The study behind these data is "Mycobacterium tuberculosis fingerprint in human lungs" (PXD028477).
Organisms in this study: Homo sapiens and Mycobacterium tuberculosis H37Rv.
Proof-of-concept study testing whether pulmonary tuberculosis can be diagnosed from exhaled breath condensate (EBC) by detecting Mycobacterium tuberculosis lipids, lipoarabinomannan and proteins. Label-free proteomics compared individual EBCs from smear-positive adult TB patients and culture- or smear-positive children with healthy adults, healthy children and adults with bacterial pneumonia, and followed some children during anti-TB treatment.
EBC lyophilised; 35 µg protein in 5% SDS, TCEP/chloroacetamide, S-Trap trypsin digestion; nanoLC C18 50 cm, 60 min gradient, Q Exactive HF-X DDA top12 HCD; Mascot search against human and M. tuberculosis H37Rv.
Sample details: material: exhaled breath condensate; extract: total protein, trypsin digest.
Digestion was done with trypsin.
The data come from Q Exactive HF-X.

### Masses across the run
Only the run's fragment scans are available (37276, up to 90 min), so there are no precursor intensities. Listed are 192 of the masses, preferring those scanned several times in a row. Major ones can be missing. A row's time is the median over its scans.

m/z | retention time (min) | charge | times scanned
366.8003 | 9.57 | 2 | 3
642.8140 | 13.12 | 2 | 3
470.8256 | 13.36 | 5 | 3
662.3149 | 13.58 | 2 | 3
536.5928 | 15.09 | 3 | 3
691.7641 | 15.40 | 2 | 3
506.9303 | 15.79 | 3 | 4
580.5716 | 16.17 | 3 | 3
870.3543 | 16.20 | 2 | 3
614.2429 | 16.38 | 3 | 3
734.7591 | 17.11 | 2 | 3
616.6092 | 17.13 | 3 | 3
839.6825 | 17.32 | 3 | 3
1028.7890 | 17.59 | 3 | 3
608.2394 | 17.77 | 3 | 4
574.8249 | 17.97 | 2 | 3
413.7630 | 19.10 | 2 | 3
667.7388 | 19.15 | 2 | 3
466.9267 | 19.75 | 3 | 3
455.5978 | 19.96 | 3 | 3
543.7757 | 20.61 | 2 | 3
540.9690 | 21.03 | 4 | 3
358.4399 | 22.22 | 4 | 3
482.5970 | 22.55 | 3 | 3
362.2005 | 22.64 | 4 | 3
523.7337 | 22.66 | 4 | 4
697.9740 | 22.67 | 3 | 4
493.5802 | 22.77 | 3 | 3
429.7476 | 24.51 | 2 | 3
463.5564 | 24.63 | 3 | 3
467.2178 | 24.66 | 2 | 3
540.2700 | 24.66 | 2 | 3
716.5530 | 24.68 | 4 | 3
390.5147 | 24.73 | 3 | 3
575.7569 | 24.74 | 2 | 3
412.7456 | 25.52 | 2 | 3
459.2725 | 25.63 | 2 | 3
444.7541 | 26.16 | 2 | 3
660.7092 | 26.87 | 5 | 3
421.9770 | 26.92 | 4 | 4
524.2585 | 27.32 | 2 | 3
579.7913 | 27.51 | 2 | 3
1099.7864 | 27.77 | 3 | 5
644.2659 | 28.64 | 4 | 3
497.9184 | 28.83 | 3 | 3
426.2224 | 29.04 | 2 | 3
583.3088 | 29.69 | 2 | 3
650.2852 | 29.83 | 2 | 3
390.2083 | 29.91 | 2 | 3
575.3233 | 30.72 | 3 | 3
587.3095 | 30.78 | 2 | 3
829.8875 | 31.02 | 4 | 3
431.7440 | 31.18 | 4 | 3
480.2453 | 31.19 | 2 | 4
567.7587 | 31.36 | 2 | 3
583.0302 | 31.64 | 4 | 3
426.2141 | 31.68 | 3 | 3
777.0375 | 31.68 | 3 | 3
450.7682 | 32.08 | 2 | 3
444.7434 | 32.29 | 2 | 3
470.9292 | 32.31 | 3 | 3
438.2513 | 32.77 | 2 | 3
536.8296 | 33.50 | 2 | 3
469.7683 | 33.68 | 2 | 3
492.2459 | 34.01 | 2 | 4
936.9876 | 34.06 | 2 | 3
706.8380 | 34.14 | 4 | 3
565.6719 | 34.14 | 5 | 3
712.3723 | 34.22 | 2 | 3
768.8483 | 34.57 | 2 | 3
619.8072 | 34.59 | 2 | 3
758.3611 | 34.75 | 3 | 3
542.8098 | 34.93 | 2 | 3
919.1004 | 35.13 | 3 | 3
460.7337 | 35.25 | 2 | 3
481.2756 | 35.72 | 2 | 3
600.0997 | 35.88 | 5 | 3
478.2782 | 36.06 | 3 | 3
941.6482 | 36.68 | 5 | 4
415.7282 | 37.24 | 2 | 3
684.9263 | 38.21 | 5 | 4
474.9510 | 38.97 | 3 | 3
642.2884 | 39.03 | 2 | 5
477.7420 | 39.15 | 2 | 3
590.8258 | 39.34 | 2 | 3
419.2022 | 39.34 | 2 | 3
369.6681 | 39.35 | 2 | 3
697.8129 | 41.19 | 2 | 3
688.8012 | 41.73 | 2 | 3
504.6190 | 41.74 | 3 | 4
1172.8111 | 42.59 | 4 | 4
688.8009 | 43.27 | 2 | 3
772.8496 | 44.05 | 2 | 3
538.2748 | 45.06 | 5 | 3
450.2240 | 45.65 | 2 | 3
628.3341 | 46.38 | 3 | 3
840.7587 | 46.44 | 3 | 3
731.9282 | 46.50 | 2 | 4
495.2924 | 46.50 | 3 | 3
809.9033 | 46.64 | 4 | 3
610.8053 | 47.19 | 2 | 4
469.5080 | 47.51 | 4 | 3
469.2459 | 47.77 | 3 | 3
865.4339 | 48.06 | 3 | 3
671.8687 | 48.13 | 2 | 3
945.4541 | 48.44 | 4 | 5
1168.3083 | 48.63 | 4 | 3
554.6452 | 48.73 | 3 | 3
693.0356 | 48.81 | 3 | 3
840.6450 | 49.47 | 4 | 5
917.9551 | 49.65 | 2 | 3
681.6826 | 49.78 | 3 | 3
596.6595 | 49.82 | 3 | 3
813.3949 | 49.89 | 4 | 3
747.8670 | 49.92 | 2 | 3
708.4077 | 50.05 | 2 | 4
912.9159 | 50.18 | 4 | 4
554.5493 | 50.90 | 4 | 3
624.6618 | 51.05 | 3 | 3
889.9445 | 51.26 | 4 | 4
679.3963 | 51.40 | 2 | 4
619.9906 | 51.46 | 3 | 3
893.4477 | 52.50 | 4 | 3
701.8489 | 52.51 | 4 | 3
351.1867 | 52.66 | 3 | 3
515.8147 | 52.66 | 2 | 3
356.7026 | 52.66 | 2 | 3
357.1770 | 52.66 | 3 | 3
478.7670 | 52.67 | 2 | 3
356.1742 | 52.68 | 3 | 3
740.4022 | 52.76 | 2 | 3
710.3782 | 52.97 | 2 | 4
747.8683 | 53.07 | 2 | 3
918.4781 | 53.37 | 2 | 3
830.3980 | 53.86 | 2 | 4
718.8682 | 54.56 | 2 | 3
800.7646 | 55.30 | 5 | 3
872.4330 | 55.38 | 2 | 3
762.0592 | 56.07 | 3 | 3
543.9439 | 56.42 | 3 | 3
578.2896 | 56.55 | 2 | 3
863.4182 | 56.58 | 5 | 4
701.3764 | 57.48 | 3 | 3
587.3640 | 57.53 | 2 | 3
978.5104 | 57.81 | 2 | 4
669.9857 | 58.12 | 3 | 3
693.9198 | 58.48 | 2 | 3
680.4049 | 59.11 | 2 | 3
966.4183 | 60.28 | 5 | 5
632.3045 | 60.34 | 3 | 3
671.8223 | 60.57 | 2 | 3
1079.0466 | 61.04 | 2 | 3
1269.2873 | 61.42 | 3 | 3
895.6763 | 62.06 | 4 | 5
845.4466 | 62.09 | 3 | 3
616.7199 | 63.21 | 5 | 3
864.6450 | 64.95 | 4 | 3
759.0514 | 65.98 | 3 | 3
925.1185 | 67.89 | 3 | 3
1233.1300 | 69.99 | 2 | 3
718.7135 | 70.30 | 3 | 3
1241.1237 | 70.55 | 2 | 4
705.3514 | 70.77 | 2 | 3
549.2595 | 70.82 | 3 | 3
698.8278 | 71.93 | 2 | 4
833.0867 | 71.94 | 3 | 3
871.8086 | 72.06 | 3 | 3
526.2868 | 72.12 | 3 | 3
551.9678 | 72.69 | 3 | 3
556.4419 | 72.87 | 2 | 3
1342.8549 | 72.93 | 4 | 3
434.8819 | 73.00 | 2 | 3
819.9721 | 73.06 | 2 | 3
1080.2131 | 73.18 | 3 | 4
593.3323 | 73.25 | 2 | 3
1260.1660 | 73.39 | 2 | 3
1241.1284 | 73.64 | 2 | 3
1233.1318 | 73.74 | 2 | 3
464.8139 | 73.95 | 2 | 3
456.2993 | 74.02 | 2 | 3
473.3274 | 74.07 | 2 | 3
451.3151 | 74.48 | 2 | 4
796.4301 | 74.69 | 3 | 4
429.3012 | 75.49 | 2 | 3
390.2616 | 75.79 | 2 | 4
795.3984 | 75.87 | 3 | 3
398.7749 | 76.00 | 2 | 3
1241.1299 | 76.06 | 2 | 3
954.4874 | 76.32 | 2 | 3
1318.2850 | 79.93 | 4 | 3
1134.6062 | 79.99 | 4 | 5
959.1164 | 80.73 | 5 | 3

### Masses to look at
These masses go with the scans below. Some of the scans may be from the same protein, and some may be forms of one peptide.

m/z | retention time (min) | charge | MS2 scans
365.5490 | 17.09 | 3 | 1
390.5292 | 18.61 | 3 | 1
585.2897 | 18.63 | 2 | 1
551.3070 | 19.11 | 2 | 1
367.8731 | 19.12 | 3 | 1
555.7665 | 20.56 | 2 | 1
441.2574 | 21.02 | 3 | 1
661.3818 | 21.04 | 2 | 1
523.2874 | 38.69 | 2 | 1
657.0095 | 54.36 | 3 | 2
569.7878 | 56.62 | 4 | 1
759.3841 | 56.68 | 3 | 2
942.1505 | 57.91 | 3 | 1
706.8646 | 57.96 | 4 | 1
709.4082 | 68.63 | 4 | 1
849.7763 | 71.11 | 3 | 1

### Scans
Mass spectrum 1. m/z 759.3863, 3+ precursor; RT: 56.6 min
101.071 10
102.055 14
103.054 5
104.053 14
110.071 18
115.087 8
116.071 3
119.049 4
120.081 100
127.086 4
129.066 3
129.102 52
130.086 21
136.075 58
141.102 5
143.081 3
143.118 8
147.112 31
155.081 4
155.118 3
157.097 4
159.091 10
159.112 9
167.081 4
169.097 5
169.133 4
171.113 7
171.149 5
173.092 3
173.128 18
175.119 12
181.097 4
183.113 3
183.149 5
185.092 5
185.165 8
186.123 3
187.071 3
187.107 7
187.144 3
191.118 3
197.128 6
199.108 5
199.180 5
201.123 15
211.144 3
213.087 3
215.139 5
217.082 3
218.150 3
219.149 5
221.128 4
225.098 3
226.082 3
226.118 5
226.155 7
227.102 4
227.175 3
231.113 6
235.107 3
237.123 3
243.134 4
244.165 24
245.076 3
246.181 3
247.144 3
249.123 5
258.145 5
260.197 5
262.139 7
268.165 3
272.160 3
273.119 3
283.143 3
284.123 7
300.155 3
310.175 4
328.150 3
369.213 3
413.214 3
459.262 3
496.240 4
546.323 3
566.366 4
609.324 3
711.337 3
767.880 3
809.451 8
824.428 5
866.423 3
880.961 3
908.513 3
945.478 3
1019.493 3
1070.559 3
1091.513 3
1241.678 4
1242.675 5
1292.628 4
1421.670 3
Best candidate: MGPTELLIEMEDWK[+57.0215]GDKVK [doubtful]; else MGPTELLIEMEDWKGDK[+57.0215]VK [doubtful]
Same sequence; the site is what is uncertain.
Protein: Fibrinogen beta chain (FGB, P02675), if the peptide is right
Peak identities, taking the likeliest candidate:
102.06: imm. E
104.05: imm. M
129.10: y1-18
130.09: y1-17
147.11: y1
159.09: imm. W
246.18: y2
459.26: y7^2
546.32: y5
711.34: y11^2
767.88: y12^2
824.43: y13^2
880.96: y14^2
945.48: y15^2
1292.63: y10
1421.67: y11

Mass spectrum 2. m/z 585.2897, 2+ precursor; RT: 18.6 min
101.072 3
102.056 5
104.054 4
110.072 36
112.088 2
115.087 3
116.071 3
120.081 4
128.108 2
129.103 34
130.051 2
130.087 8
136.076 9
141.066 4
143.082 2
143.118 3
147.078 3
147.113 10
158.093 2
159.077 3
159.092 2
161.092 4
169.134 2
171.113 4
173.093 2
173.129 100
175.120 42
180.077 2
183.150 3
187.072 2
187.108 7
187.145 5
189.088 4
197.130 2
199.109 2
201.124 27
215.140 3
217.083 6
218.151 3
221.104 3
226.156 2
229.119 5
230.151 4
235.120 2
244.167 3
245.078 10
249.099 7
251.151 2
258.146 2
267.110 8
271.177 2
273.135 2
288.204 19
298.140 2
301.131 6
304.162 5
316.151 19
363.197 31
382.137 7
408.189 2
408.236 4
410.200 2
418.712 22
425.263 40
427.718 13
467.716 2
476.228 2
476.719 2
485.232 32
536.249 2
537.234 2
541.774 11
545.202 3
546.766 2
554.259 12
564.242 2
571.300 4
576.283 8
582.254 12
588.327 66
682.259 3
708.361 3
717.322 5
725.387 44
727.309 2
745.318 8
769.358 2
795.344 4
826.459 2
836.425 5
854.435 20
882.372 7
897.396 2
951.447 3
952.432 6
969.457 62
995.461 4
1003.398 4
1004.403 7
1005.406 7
Best candidate: SLDEHYHIR [confident]
Protein: Apolipoprotein B-100 (APOB, P04114)
Peak identities:
102.06: imm. E
110.07: imm. H
112.09: imm. R-17
136.08: imm. Y
158.09: y1-17
173.13: a2
175.12: y1
201.12: b2
217.08: internal DE-28
229.12: internal LD
245.08: internal DE
249.10: internal EH-18
251.15: internal HI
267.11: internal EH
271.18: y2-17
273.14: internal HY-28
288.20: y2
298.14: b3-18
301.13: internal HY
316.15: b3
363.20: y5^2
382.14: internal DEH
408.24: y3-17
418.71: y6-18^2
425.26: y3
427.72: y6^2
476.23: y7-18^2
476.72: y7-17^2
485.23: y7^2
541.77: y8^2
545.20: internal DEHY
554.26: a5
564.24: b5-18
571.30: y4-17
576.28: precursor-18^2
582.25: b5
588.33: y4
708.36: y5-17
717.32: a6
725.39: y5
727.31: b6-18
745.32: b6
836.43: y6-18
854.44: y6
882.37: b7
951.45: y7-18
952.43: y7-17
969.46: y7
995.46: b8

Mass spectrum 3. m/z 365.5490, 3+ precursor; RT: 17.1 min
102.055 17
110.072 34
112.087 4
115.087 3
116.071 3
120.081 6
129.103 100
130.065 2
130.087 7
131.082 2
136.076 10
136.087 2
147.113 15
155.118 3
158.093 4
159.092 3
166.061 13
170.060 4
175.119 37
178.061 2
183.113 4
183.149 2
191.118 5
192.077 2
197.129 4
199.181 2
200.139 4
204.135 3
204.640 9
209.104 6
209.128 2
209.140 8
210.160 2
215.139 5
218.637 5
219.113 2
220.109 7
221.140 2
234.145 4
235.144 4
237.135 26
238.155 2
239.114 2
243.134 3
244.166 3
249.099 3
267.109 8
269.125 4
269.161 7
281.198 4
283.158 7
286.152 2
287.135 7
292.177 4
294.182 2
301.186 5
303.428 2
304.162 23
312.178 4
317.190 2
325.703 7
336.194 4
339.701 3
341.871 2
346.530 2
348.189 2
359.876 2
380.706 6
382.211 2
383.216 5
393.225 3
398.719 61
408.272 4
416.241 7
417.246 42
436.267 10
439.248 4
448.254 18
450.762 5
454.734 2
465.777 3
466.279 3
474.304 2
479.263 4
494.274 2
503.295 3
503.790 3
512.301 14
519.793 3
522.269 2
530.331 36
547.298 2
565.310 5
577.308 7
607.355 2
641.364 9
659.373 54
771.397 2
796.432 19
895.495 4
Best candidate: AKVHELIER [confident]
Protein: Apolipoprotein B-100 (APOB, P04114)
Peak identities:
102.06: imm. E
110.07: imm. H
112.09: imm. R-17
158.09: y1-17
175.12: y1
183.11: b2-17
200.14: b2
209.13: y3^2
209.14: internal VH-28
215.14: internal EL-28
218.64: b4^2
237.14: internal VH
239.11: internal HE-28
243.13: internal EL
249.10: internal HE-18
267.11: internal HE
281.20: b3-18
283.16: b5^2
286.15: y2-18
287.14: y2-17
304.16: y2
339.70: b6^2
341.87: y8^3
359.88: precursor-17^3
398.72: y6^2
408.27: a4
417.25: y3
436.27: b4
439.25: y7-18^2
448.25: y7^2
479.26: internal VHEL
494.27: internal KVHE
503.30: y8-18^2
503.79: y8-17^2
512.30: y8^2
530.33: y4
547.30: b5-18
565.31: b5
641.36: y5-18
659.37: y5
796.43: y6
895.50: y7

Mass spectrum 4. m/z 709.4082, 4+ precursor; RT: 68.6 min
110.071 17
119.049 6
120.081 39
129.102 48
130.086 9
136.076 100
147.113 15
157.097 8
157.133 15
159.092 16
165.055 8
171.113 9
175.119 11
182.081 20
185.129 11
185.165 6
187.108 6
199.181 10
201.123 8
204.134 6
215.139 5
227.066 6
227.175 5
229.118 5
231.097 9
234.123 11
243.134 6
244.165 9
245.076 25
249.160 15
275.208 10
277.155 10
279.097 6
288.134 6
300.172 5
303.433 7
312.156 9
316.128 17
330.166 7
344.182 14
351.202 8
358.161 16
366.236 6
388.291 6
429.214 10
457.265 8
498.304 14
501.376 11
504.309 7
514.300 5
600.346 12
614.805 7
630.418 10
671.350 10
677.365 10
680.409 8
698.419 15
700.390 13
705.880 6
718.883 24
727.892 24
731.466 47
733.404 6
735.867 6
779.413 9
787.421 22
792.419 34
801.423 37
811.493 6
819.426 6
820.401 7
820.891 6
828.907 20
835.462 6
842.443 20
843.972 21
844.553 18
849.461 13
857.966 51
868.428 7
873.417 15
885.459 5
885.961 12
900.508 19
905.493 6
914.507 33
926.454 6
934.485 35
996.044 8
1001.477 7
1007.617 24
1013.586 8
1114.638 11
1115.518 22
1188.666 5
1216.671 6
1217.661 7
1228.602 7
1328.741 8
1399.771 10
Best candidate: RLIDLSIQNYHTFLIYITELLKK [confident]
Protein: Apolipoprotein B-100 (APOB, P04114)
Peak identities:
110.07: imm. H
120.08: imm. F
129.10: y1-18
130.09: y1-17
136.08: imm. Y
147.11: y1
199.18: internal LI-28
201.12: internal LS
215.14: internal IT
227.18: internal LI
229.12: internal ID
231.10: internal TE
243.13: internal EL
249.16: internal IY-28
275.21: y2
277.16: internal IY
344.18: internal ITE
366.24: y6^2
388.29: y3
457.27: internal ITEL
498.30: b4
501.38: y4
504.31: y8^2
630.42: y5
677.37: b11^2
680.41: b6-18
698.42: b6
718.88: b12-18^2
727.89: b12^2
731.47: y6
792.42: b13-18^2
801.42: b13^2
844.55: y7
849.46: b14-17^2
857.97: b14^2
905.49: b15-18^2
914.51: b15^2
996.04: b16^2
1007.62: y8
1188.67: a10
1216.67: b10
1217.66: y20-18^2
Apparently also in the isolation window: VGLSGMAIADVTLLSGFHALR (3+, m/z 710.06): b2 157.10, y1 175.12, y6 700.39, y7 787.42, y8 900.51, y9 1013.59, y10 1114.64, y13 1399.77

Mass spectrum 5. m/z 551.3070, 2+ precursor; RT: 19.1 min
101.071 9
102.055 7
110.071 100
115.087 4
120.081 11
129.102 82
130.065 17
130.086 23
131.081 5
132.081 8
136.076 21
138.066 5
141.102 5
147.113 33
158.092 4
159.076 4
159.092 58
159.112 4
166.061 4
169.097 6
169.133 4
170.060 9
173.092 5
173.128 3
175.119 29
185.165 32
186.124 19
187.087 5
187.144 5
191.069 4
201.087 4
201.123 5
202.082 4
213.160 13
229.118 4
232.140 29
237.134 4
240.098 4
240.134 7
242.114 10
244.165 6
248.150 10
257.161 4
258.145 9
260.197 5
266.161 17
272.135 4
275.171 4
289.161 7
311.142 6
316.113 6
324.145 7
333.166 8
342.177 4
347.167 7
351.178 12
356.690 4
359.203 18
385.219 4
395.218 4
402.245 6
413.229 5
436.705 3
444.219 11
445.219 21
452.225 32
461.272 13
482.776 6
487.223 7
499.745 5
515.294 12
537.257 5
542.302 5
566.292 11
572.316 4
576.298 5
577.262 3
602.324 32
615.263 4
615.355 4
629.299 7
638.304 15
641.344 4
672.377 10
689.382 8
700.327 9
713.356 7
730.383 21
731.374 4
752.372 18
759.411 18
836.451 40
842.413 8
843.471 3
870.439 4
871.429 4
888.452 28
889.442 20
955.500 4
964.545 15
Best candidate: HKFLDSNIK [confident]
Protein: Apolipoprotein B-100 (APOB, P04114)
Peak identities:
110.07: imm. H
120.08: imm. F
129.10: y1-18
130.09: y1-17
147.11: y1
248.15: b2-18
260.20: y2
266.16: b2
395.22: b3-18
413.23: b3
461.27: y4
482.78: y8^2
542.30: precursor-18^2
576.30: y5
641.34: b5
689.38: y6
836.45: y7
842.41: b7
955.50: b8
964.55: y8

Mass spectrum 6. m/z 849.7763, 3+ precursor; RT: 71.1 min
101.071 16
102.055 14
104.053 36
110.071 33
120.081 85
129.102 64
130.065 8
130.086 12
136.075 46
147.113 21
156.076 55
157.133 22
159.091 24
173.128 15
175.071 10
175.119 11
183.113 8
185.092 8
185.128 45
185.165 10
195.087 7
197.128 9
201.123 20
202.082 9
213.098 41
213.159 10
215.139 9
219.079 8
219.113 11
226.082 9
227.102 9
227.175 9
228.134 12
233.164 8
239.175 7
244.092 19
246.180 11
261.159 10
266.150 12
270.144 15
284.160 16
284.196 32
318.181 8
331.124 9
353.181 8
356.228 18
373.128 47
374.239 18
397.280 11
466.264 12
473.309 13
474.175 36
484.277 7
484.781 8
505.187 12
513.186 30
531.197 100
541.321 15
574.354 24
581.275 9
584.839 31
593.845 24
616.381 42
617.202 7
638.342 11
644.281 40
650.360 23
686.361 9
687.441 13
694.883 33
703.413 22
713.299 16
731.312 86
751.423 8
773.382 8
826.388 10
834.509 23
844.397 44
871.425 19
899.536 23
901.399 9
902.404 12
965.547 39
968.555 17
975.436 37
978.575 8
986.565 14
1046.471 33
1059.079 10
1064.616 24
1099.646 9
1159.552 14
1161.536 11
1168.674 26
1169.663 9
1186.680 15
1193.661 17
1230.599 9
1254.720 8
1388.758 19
Best candidate: KNIFISPVSISMALAMLSLGTC[+57.0215]GH [confident]
Protein: Corticosteroid-binding globulin (SERPINA6, P08185)
Peak identities:
104.05: imm. M
110.07: imm. H
120.08: imm. F
156.08: y1
157.13: internal AL-28
173.13: internal IS-28
183.11: internal IS-18
185.09: internal SP
185.13: internal AL
195.09: y2-18
197.13: internal PV
201.12: internal IS
213.10: y2
219.08: internal SM
228.13: internal NI
233.16: internal IF-28
261.16: internal IF
266.15: internal SPV-18
284.16: internal SPV
356.23: b3
373.13: y3
474.18: y4
484.28: internal PVSIS
484.78: b9-18^2
513.19: y5-18
531.20: y5
541.32: b10-18^2
584.84: b11-18^2
593.85: b11^2
616.38: b5
644.28: y6
650.36: b12-18^2
694.88: b13^2
703.41: b6
713.30: y7-18
731.31: y7
751.42: b14^2
826.39: y8-18
844.40: y8
899.54: b8
968.56: b9-18
975.44: y9
986.57: b9
1046.47: y10
1099.65: b10
1159.55: y11
1168.67: b11-18
1169.66: b11-17
1186.68: b11
1230.60: y12
1388.76: b13

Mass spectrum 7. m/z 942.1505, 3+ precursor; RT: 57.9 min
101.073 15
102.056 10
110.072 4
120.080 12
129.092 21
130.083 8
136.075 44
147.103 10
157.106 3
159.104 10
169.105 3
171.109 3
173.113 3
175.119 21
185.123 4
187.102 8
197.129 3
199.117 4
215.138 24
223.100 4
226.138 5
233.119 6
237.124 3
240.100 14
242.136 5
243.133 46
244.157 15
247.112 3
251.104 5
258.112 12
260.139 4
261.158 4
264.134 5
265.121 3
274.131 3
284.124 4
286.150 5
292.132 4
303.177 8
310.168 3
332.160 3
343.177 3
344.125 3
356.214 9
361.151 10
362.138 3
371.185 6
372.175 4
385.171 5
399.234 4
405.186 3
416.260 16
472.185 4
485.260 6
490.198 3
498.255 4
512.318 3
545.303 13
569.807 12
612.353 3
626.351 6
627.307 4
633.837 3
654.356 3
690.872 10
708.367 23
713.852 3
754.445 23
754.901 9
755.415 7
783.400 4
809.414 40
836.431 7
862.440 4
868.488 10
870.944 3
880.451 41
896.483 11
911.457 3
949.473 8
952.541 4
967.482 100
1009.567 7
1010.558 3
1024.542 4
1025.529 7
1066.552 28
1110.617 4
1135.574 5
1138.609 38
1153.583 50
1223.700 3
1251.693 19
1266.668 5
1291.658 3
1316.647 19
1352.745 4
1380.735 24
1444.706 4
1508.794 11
Best candidate: LELELRPTGEIEQYSVSATYELQR [confident]
Protein: Apolipoprotein B-100 (APOB, P04114)
Peak identities:
102.06: imm. E
136.08: imm. Y
175.12: y1
215.14: a2
243.13: b2
251.10: internal YS
286.15: y2-17
303.18: y2
356.21: b3
372.18: internal ELE
385.17: internal PTGE
399.23: y3-17
416.26: y3
485.26: b4
498.26: internal PTGEI
512.32: internal LELR
545.30: y4
569.81: b10^2
626.35: b11^2
690.87: b12^2
708.37: y5
713.85: y12-18^2
754.45: b6
754.90: b13^2
809.41: y6
836.43: b14^2
862.44: y7-18
870.94: b15-18^2
880.45: y7
949.47: y8-18
952.54: b8
967.48: y8
1009.57: b9
1066.55: y9
1110.62: a10
1135.57: y10-18
1138.61: b10
1153.58: y10
1223.70: a11
1251.69: b11
1291.66: y22^2
1316.65: y11
1352.75: a12
1380.74: b12
1444.71: y12
1508.79: b13

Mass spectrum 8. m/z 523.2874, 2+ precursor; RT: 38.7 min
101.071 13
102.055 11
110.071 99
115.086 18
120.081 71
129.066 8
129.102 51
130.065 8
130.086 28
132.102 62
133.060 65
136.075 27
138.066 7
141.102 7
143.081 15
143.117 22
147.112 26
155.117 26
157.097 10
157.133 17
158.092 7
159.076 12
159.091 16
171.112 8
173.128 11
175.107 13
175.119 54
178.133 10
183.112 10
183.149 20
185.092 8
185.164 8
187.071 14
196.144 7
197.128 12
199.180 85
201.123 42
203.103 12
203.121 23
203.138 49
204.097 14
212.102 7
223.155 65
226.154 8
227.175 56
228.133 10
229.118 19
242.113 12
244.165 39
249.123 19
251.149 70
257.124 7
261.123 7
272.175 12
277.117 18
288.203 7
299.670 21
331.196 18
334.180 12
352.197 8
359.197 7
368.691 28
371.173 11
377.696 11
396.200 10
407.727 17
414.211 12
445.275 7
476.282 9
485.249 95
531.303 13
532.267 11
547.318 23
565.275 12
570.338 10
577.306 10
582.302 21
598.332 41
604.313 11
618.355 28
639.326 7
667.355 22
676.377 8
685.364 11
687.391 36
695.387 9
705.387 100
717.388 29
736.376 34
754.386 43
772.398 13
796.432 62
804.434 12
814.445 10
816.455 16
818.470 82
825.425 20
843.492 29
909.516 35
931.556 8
Best candidate: HIYAISSAAL [confident]
Protein: Apolipoprotein B-100 (APOB, P04114)
Peak identities:
110.07: imm. H
132.10: y1
136.08: imm. Y
203.14: y2
223.16: a2
251.15: b2
299.67: b5^2
334.18: b6-18^2
377.70: b7-18^2
396.20: b3-18
414.21: b3
485.25: b4
570.34: a5
598.33: b5
667.36: b6-18
685.36: b6
754.39: b7-18
772.40: b7
825.43: b8-18

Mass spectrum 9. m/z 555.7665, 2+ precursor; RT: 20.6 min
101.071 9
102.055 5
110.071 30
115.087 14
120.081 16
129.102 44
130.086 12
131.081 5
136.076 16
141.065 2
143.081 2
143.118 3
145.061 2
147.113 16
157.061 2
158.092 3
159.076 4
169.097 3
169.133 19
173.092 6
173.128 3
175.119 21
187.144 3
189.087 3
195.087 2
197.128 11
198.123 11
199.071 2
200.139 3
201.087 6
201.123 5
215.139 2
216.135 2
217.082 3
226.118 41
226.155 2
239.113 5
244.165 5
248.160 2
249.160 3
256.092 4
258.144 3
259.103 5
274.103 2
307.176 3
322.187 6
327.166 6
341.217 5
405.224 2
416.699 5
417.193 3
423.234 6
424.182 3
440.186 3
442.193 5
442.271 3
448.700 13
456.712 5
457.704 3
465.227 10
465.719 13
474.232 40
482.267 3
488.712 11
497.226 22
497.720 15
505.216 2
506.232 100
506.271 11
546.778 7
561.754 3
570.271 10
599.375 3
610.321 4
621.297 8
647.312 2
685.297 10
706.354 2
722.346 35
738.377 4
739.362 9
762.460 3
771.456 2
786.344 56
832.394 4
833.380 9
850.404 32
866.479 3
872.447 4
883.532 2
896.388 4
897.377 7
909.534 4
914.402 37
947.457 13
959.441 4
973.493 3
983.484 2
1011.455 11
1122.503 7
Best candidate: VPQTDM[+15.9949]TFR [confident]
Protein: Apolipoprotein B-100 (APOB, P04114)
Peak identities:
101.07: imm. Q
120.08: imm. F
158.09: y1-17
169.13: a2
175.12: y1
197.13: b2
307.18: b3-18
322.19: y2
327.17: internal PQT
405.22: y3-18
423.23: y3
442.19: internal PQTD
448.70: y7-18^2
457.70: y7^2
474.23: y8-64^2
497.23: y8-18^2
497.72: y8-17^2
506.23: y8^2
506.27: y4-64
570.27: y4
621.30: y5-64
685.30: y5
722.35: y6-64
786.34: y6
850.40: y7-64
896.39: y7-18
897.38: y7-17
914.40: y7
947.46: y8-64
1011.46: y8

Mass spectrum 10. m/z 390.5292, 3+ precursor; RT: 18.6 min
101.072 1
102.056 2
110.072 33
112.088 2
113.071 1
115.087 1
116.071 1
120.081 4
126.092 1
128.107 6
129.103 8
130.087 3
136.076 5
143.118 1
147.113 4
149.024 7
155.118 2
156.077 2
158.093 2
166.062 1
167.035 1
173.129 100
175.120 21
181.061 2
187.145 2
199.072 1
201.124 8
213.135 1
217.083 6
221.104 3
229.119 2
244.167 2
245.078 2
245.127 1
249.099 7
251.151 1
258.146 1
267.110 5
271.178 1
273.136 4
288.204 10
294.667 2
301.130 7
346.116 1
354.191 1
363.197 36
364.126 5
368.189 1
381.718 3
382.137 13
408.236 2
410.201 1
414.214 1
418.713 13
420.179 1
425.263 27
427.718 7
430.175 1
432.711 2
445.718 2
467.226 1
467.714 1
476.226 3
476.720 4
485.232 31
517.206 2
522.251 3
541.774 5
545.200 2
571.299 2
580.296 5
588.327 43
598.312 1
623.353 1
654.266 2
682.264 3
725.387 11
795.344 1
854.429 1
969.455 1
The same neutral mass as scan 2, in a different charge state and at about the same time. Shared peaks include scan 2's y4, y5, y5^2, y6, y6^2, y7, y7^2 and y8^2.
Best candidate: SLDEHYHIR [confident]
Protein: Apolipoprotein B-100 (APOB, P04114)
Peak identities:
102.06: imm. E
110.07: imm. H
112.09: imm. R-17
136.08: imm. Y
158.09: y1-17
173.13: a2
175.12: y1
201.12: b2
213.14: y3^2
217.08: internal DE-28
229.12: internal LD
245.08: internal DE
249.10: internal EH-18
251.15: internal HI
267.11: internal EH
271.18: y2-17
273.14: internal HY-28
288.20: y2
294.67: y4^2
301.13: internal HY
363.20: y5^2
364.13: internal DEH-18
382.14: internal DEH
408.24: y3-17
414.21: internal YHI
418.71: y6-18^2
425.26: y3
427.72: y6^2
430.18: internal EHY
476.23: y7-18^2
476.72: y7-17^2
485.23: y7^2
541.77: y8^2
545.20: internal DEHY
571.30: y4-17
588.33: y4
725.39: y5
854.43: y6
969.46: y7

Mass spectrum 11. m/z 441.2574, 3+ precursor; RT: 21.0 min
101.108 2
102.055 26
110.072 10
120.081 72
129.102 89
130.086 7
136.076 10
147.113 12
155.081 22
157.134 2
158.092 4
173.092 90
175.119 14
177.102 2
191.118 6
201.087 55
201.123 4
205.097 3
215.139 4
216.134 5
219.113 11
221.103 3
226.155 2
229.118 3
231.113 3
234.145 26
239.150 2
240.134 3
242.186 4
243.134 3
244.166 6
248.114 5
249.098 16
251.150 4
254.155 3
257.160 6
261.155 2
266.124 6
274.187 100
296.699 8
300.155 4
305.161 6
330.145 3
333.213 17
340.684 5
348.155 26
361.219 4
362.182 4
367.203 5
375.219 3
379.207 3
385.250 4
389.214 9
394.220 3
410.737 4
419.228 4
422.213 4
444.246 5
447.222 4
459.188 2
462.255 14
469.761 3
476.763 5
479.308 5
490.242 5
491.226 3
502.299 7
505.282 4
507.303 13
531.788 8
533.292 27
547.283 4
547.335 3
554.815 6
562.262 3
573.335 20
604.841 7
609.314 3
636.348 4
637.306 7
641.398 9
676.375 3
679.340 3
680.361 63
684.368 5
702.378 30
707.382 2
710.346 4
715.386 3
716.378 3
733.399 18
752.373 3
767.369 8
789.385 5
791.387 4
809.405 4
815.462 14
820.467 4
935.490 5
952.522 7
Best candidate: LKQHIEAIDVR [confident]
Protein: Apolipoprotein B-100 (APOB, P04114)
Peak identities:
101.11: imm. K
102.06: imm. E
110.07: imm. H
158.09: y1-17
175.12: y1
242.19: b2
254.16: b4^2
257.16: y2-17
274.19: y2
300.16: internal AID
375.22: b6^2
379.21: internal QHI
389.21: y3
394.22: internal KQH
410.74: b7^2
476.76: y8^2
479.31: a4
502.30: y4
507.30: b4
531.79: y9-18^2
573.34: y5
604.84: y10^2
684.37: y6-18
702.38: y6
815.46: y7
820.47: b7
935.49: y8-17
952.52: y8

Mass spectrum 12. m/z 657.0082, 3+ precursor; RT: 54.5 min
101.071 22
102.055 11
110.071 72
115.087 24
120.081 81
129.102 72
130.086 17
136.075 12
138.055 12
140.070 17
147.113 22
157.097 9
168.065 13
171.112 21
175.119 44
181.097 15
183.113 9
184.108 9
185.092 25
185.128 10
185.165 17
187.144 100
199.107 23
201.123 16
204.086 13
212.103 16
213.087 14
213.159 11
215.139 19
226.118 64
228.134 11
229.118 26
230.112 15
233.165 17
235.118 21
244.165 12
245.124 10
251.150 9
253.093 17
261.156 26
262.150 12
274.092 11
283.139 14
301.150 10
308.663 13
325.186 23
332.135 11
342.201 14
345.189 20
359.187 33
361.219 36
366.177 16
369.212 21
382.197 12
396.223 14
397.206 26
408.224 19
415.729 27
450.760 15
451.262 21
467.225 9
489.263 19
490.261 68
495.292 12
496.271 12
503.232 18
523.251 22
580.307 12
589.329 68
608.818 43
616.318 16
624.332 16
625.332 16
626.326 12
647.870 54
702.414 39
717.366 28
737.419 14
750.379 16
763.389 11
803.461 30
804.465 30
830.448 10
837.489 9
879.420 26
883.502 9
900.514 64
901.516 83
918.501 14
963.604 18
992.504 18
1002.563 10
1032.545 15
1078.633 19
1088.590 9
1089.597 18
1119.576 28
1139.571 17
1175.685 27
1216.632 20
Best candidate: TIHDLHLFIENIDFNK [confident]
Protein: Apolipoprotein B-100 (APOB, P04114)
Peak identities:
102.06: imm. E
110.07: imm. H
120.08: imm. F
129.10: y1-18
130.09: y1-17
147.11: y1
187.14: a2
215.14: b2
261.16: y2
359.19: b6^2
366.18: internal IHD
408.22: y3
415.73: b7^2
467.23: b4
489.26: b8^2
503.23: internal HDLH
523.25: y4
580.31: b5
717.37: b6
750.38: y6
830.45: b7
879.42: y7
992.50: y8
1139.57: y9

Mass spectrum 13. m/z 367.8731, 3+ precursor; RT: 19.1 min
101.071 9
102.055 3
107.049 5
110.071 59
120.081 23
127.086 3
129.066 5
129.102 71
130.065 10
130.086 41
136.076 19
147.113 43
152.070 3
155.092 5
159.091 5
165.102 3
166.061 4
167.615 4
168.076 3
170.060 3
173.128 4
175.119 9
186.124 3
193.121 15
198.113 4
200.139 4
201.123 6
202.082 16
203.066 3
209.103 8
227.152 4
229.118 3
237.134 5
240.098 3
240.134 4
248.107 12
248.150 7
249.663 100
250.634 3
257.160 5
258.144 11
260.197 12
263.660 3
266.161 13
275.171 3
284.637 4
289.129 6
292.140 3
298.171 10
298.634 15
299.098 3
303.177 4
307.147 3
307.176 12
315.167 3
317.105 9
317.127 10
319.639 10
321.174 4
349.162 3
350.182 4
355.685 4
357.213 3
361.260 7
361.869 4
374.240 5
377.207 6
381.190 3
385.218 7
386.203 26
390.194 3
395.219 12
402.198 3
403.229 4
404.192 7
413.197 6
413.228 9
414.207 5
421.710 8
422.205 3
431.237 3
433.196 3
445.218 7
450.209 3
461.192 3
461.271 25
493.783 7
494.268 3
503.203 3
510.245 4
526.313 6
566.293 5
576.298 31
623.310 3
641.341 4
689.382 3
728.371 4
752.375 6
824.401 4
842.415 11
Same neutral mass as scan 5, at another charge and at about the same time. Shared peaks include that scan's b3, b5, b7, y1, y2, y4, y5 and y6.
Best candidate: HKFLDSNIK [confident]
Protein: Apolipoprotein B-100 (APOB, P04114)
Peak identities:
110.07: imm. H
120.08: imm. F
129.10: y1-18
130.09: y1-17
147.11: y1
198.11: b3-18^2
248.15: b2-18
260.20: y2
263.66: b4^2
266.16: b2
315.17: internal SNI
321.17: b5^2
355.69: b6-18^2
357.21: y3-17
361.87: precursor-18^3
374.24: y3
395.22: b3-18
413.20: b7-17^2
413.23: b3
421.71: b7^2
461.27: y4
526.31: b4
576.30: y5
641.34: b5
689.38: y6
728.37: b6
824.40: b7-18
842.42: b7

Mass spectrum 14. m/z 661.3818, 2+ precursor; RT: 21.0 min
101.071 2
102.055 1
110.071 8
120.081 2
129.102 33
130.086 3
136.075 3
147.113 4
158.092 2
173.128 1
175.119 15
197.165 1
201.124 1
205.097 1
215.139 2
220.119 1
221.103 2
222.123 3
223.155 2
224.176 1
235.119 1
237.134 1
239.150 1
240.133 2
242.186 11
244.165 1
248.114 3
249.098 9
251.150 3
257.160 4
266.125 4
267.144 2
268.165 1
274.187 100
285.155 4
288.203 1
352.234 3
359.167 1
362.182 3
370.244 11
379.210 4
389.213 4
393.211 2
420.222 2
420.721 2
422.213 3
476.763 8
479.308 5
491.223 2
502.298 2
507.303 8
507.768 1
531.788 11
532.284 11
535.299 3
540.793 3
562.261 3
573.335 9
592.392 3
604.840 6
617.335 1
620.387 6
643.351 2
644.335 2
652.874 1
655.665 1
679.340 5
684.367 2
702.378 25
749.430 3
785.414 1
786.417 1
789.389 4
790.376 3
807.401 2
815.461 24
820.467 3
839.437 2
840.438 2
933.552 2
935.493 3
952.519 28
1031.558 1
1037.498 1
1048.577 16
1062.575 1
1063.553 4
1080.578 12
The same neutral mass as scan 11, in a different charge state and at about the same time. Shared peaks include scan 11's y3, y4, y5, y6, y7, y8, y8^2 and y10^2.
Best candidate: LKQHIEAIDVR [confident]
Protein: Apolipoprotein B-100 (APOB, P04114)
Peak identities:
101.07: imm. Q
102.06: imm. E
110.07: imm. H
158.09: y1-17
175.12: y1
223.16: internal HI-28
224.18: b2-18
242.19: b2
251.15: internal HI
257.16: y2-17
266.13: internal QH
274.19: y2
352.23: b3-18
370.24: b3
379.21: internal QHI
389.21: y3
476.76: y8^2
479.31: a4
502.30: y4
507.30: b4
531.79: y9-18^2
532.28: y9-17^2
540.79: y9^2
573.34: y5
592.39: a5
604.84: y10^2
620.39: b5
652.87: precursor-17^2
684.37: y6-18
702.38: y6
749.43: b6
815.46: y7
820.47: b7
933.55: b8
935.49: y8-17
952.52: y8
1031.56: b9-17
1048.58: b9
1062.58: y9-18
1063.55: y9-17
1080.58: y9

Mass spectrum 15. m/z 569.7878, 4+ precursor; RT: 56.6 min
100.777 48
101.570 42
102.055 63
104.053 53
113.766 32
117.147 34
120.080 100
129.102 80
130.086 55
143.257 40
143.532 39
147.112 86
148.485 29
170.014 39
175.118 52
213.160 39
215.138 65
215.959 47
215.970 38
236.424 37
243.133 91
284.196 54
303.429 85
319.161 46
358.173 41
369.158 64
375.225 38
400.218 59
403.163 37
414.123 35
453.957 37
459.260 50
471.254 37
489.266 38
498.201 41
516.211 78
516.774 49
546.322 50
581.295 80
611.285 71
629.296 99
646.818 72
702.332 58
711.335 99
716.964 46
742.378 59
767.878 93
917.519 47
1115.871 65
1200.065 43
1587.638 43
Best candidate: MGPTELLIEMEDWK[+57.0215]GDKVK [leaning]
Protein: Fibrinogen beta chain (FGB, P02675), if the peptide is right
Peak identities:
102.06: imm. E
104.05: imm. M
129.10: y1-18
130.09: y1-17
147.11: y1
215.14: internal EL-28
243.13: internal EL
358.17: internal K[+57.0215]GD
369.16: b4-18
400.22: internal GDKV
459.26: y7^2
498.20: b5-18
516.21: b5
516.77: y8^2
546.32: y5
581.30: y9^2
611.29: b6-18
629.30: b6
646.82: y10^2
702.33: y11-18^2
711.34: y11^2
742.38: b7
767.88: y12^2
917.52: y7

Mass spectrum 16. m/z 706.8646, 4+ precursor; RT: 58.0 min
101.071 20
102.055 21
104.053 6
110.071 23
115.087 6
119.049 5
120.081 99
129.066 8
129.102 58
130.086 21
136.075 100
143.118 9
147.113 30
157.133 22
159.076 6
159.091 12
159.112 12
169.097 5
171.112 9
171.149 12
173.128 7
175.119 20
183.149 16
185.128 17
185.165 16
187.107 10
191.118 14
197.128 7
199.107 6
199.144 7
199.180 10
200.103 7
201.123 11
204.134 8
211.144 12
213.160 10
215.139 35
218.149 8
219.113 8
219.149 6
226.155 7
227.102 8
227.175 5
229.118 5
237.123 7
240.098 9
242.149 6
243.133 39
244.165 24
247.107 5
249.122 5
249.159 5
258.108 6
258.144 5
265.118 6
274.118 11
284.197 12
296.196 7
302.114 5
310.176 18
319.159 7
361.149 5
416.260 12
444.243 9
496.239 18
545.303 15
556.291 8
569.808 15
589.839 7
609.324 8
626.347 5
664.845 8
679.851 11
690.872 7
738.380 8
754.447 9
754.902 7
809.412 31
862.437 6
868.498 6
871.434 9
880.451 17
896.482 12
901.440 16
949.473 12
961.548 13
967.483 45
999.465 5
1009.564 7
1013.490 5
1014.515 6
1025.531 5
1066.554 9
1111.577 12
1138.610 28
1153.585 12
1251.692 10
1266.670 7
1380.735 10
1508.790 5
The same neutral mass as scan 7, at another charge and at about the same time. Shared peaks include that scan's y1, y3, y4, y6, y7, y8, y9 and y10.
Best candidate: LELELRPTGEIEQYSVSATYELQR [confident]
Protein: Apolipoprotein B-100 (APOB, P04114)
Peak identities:
101.07: imm. Q
102.06: imm. E
136.08: imm. Y
175.12: y1
215.14: a2
243.13: b2
258.14: internal VSA
416.26: y3
545.30: y4
569.81: b10^2
626.35: b11^2
690.87: b12^2
754.45: b6
754.90: b13^2
809.41: y6
862.44: y7-18
871.43: b15-17^2
880.45: y7
949.47: y8-18
967.48: y8
1009.56: b9
1066.55: y9
1138.61: b10
1153.59: y10
1251.69: b11
1380.74: b12
1508.79: b13

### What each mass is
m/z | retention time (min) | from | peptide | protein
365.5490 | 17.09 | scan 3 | AKVHELIER | APOB
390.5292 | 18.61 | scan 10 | SLDEHYHIR | APOB
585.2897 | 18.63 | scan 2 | SLDEHYHIR | APOB
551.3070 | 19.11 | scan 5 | HKFLDSNIK | APOB
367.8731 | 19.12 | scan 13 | HKFLDSNIK | APOB
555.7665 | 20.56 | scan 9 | VPQTDM[+15.9949]TFR | APOB
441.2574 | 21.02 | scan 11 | LKQHIEAIDVR | APOB
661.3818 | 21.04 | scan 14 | LKQHIEAIDVR | APOB
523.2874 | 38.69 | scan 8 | HIYAISSAAL | APOB
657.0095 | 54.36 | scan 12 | TIHDLHLFIENIDFNK | APOB
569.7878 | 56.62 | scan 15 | MGPTELLIEMEDWK[+57.0215]GDKVK (uncertain) | FGB, if the peptide is right
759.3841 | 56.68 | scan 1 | MGPTELLIEMEDWK[+57.0215]GDKVK (only a guess) | FGB, if the peptide is right
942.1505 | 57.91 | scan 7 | LELELRPTGEIEQYSVSATYELQR | APOB
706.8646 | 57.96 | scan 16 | LELELRPTGEIEQYSVSATYELQR | APOB
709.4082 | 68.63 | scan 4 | RLIDLSIQNYHTFLIYITELLKK | APOB
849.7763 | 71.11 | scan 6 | KNIFISPVSISMALAMLSLGTC[+57.0215]GH | SERPINA6

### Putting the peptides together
- Scans 2, 3, 4, 5, 7, 8, 9, 10, 11, 12, 13, 14 and 16: 9 peptides of Apolipoprotein B-100 (APOB, P04114). These scans cover residues 1001-1024, 1216-1224, 1428-1436, 1838-1847, 2211-2219, 2225-2240, 2285-2295, 2339-2347 and 4519-4541 of its 4563 residues.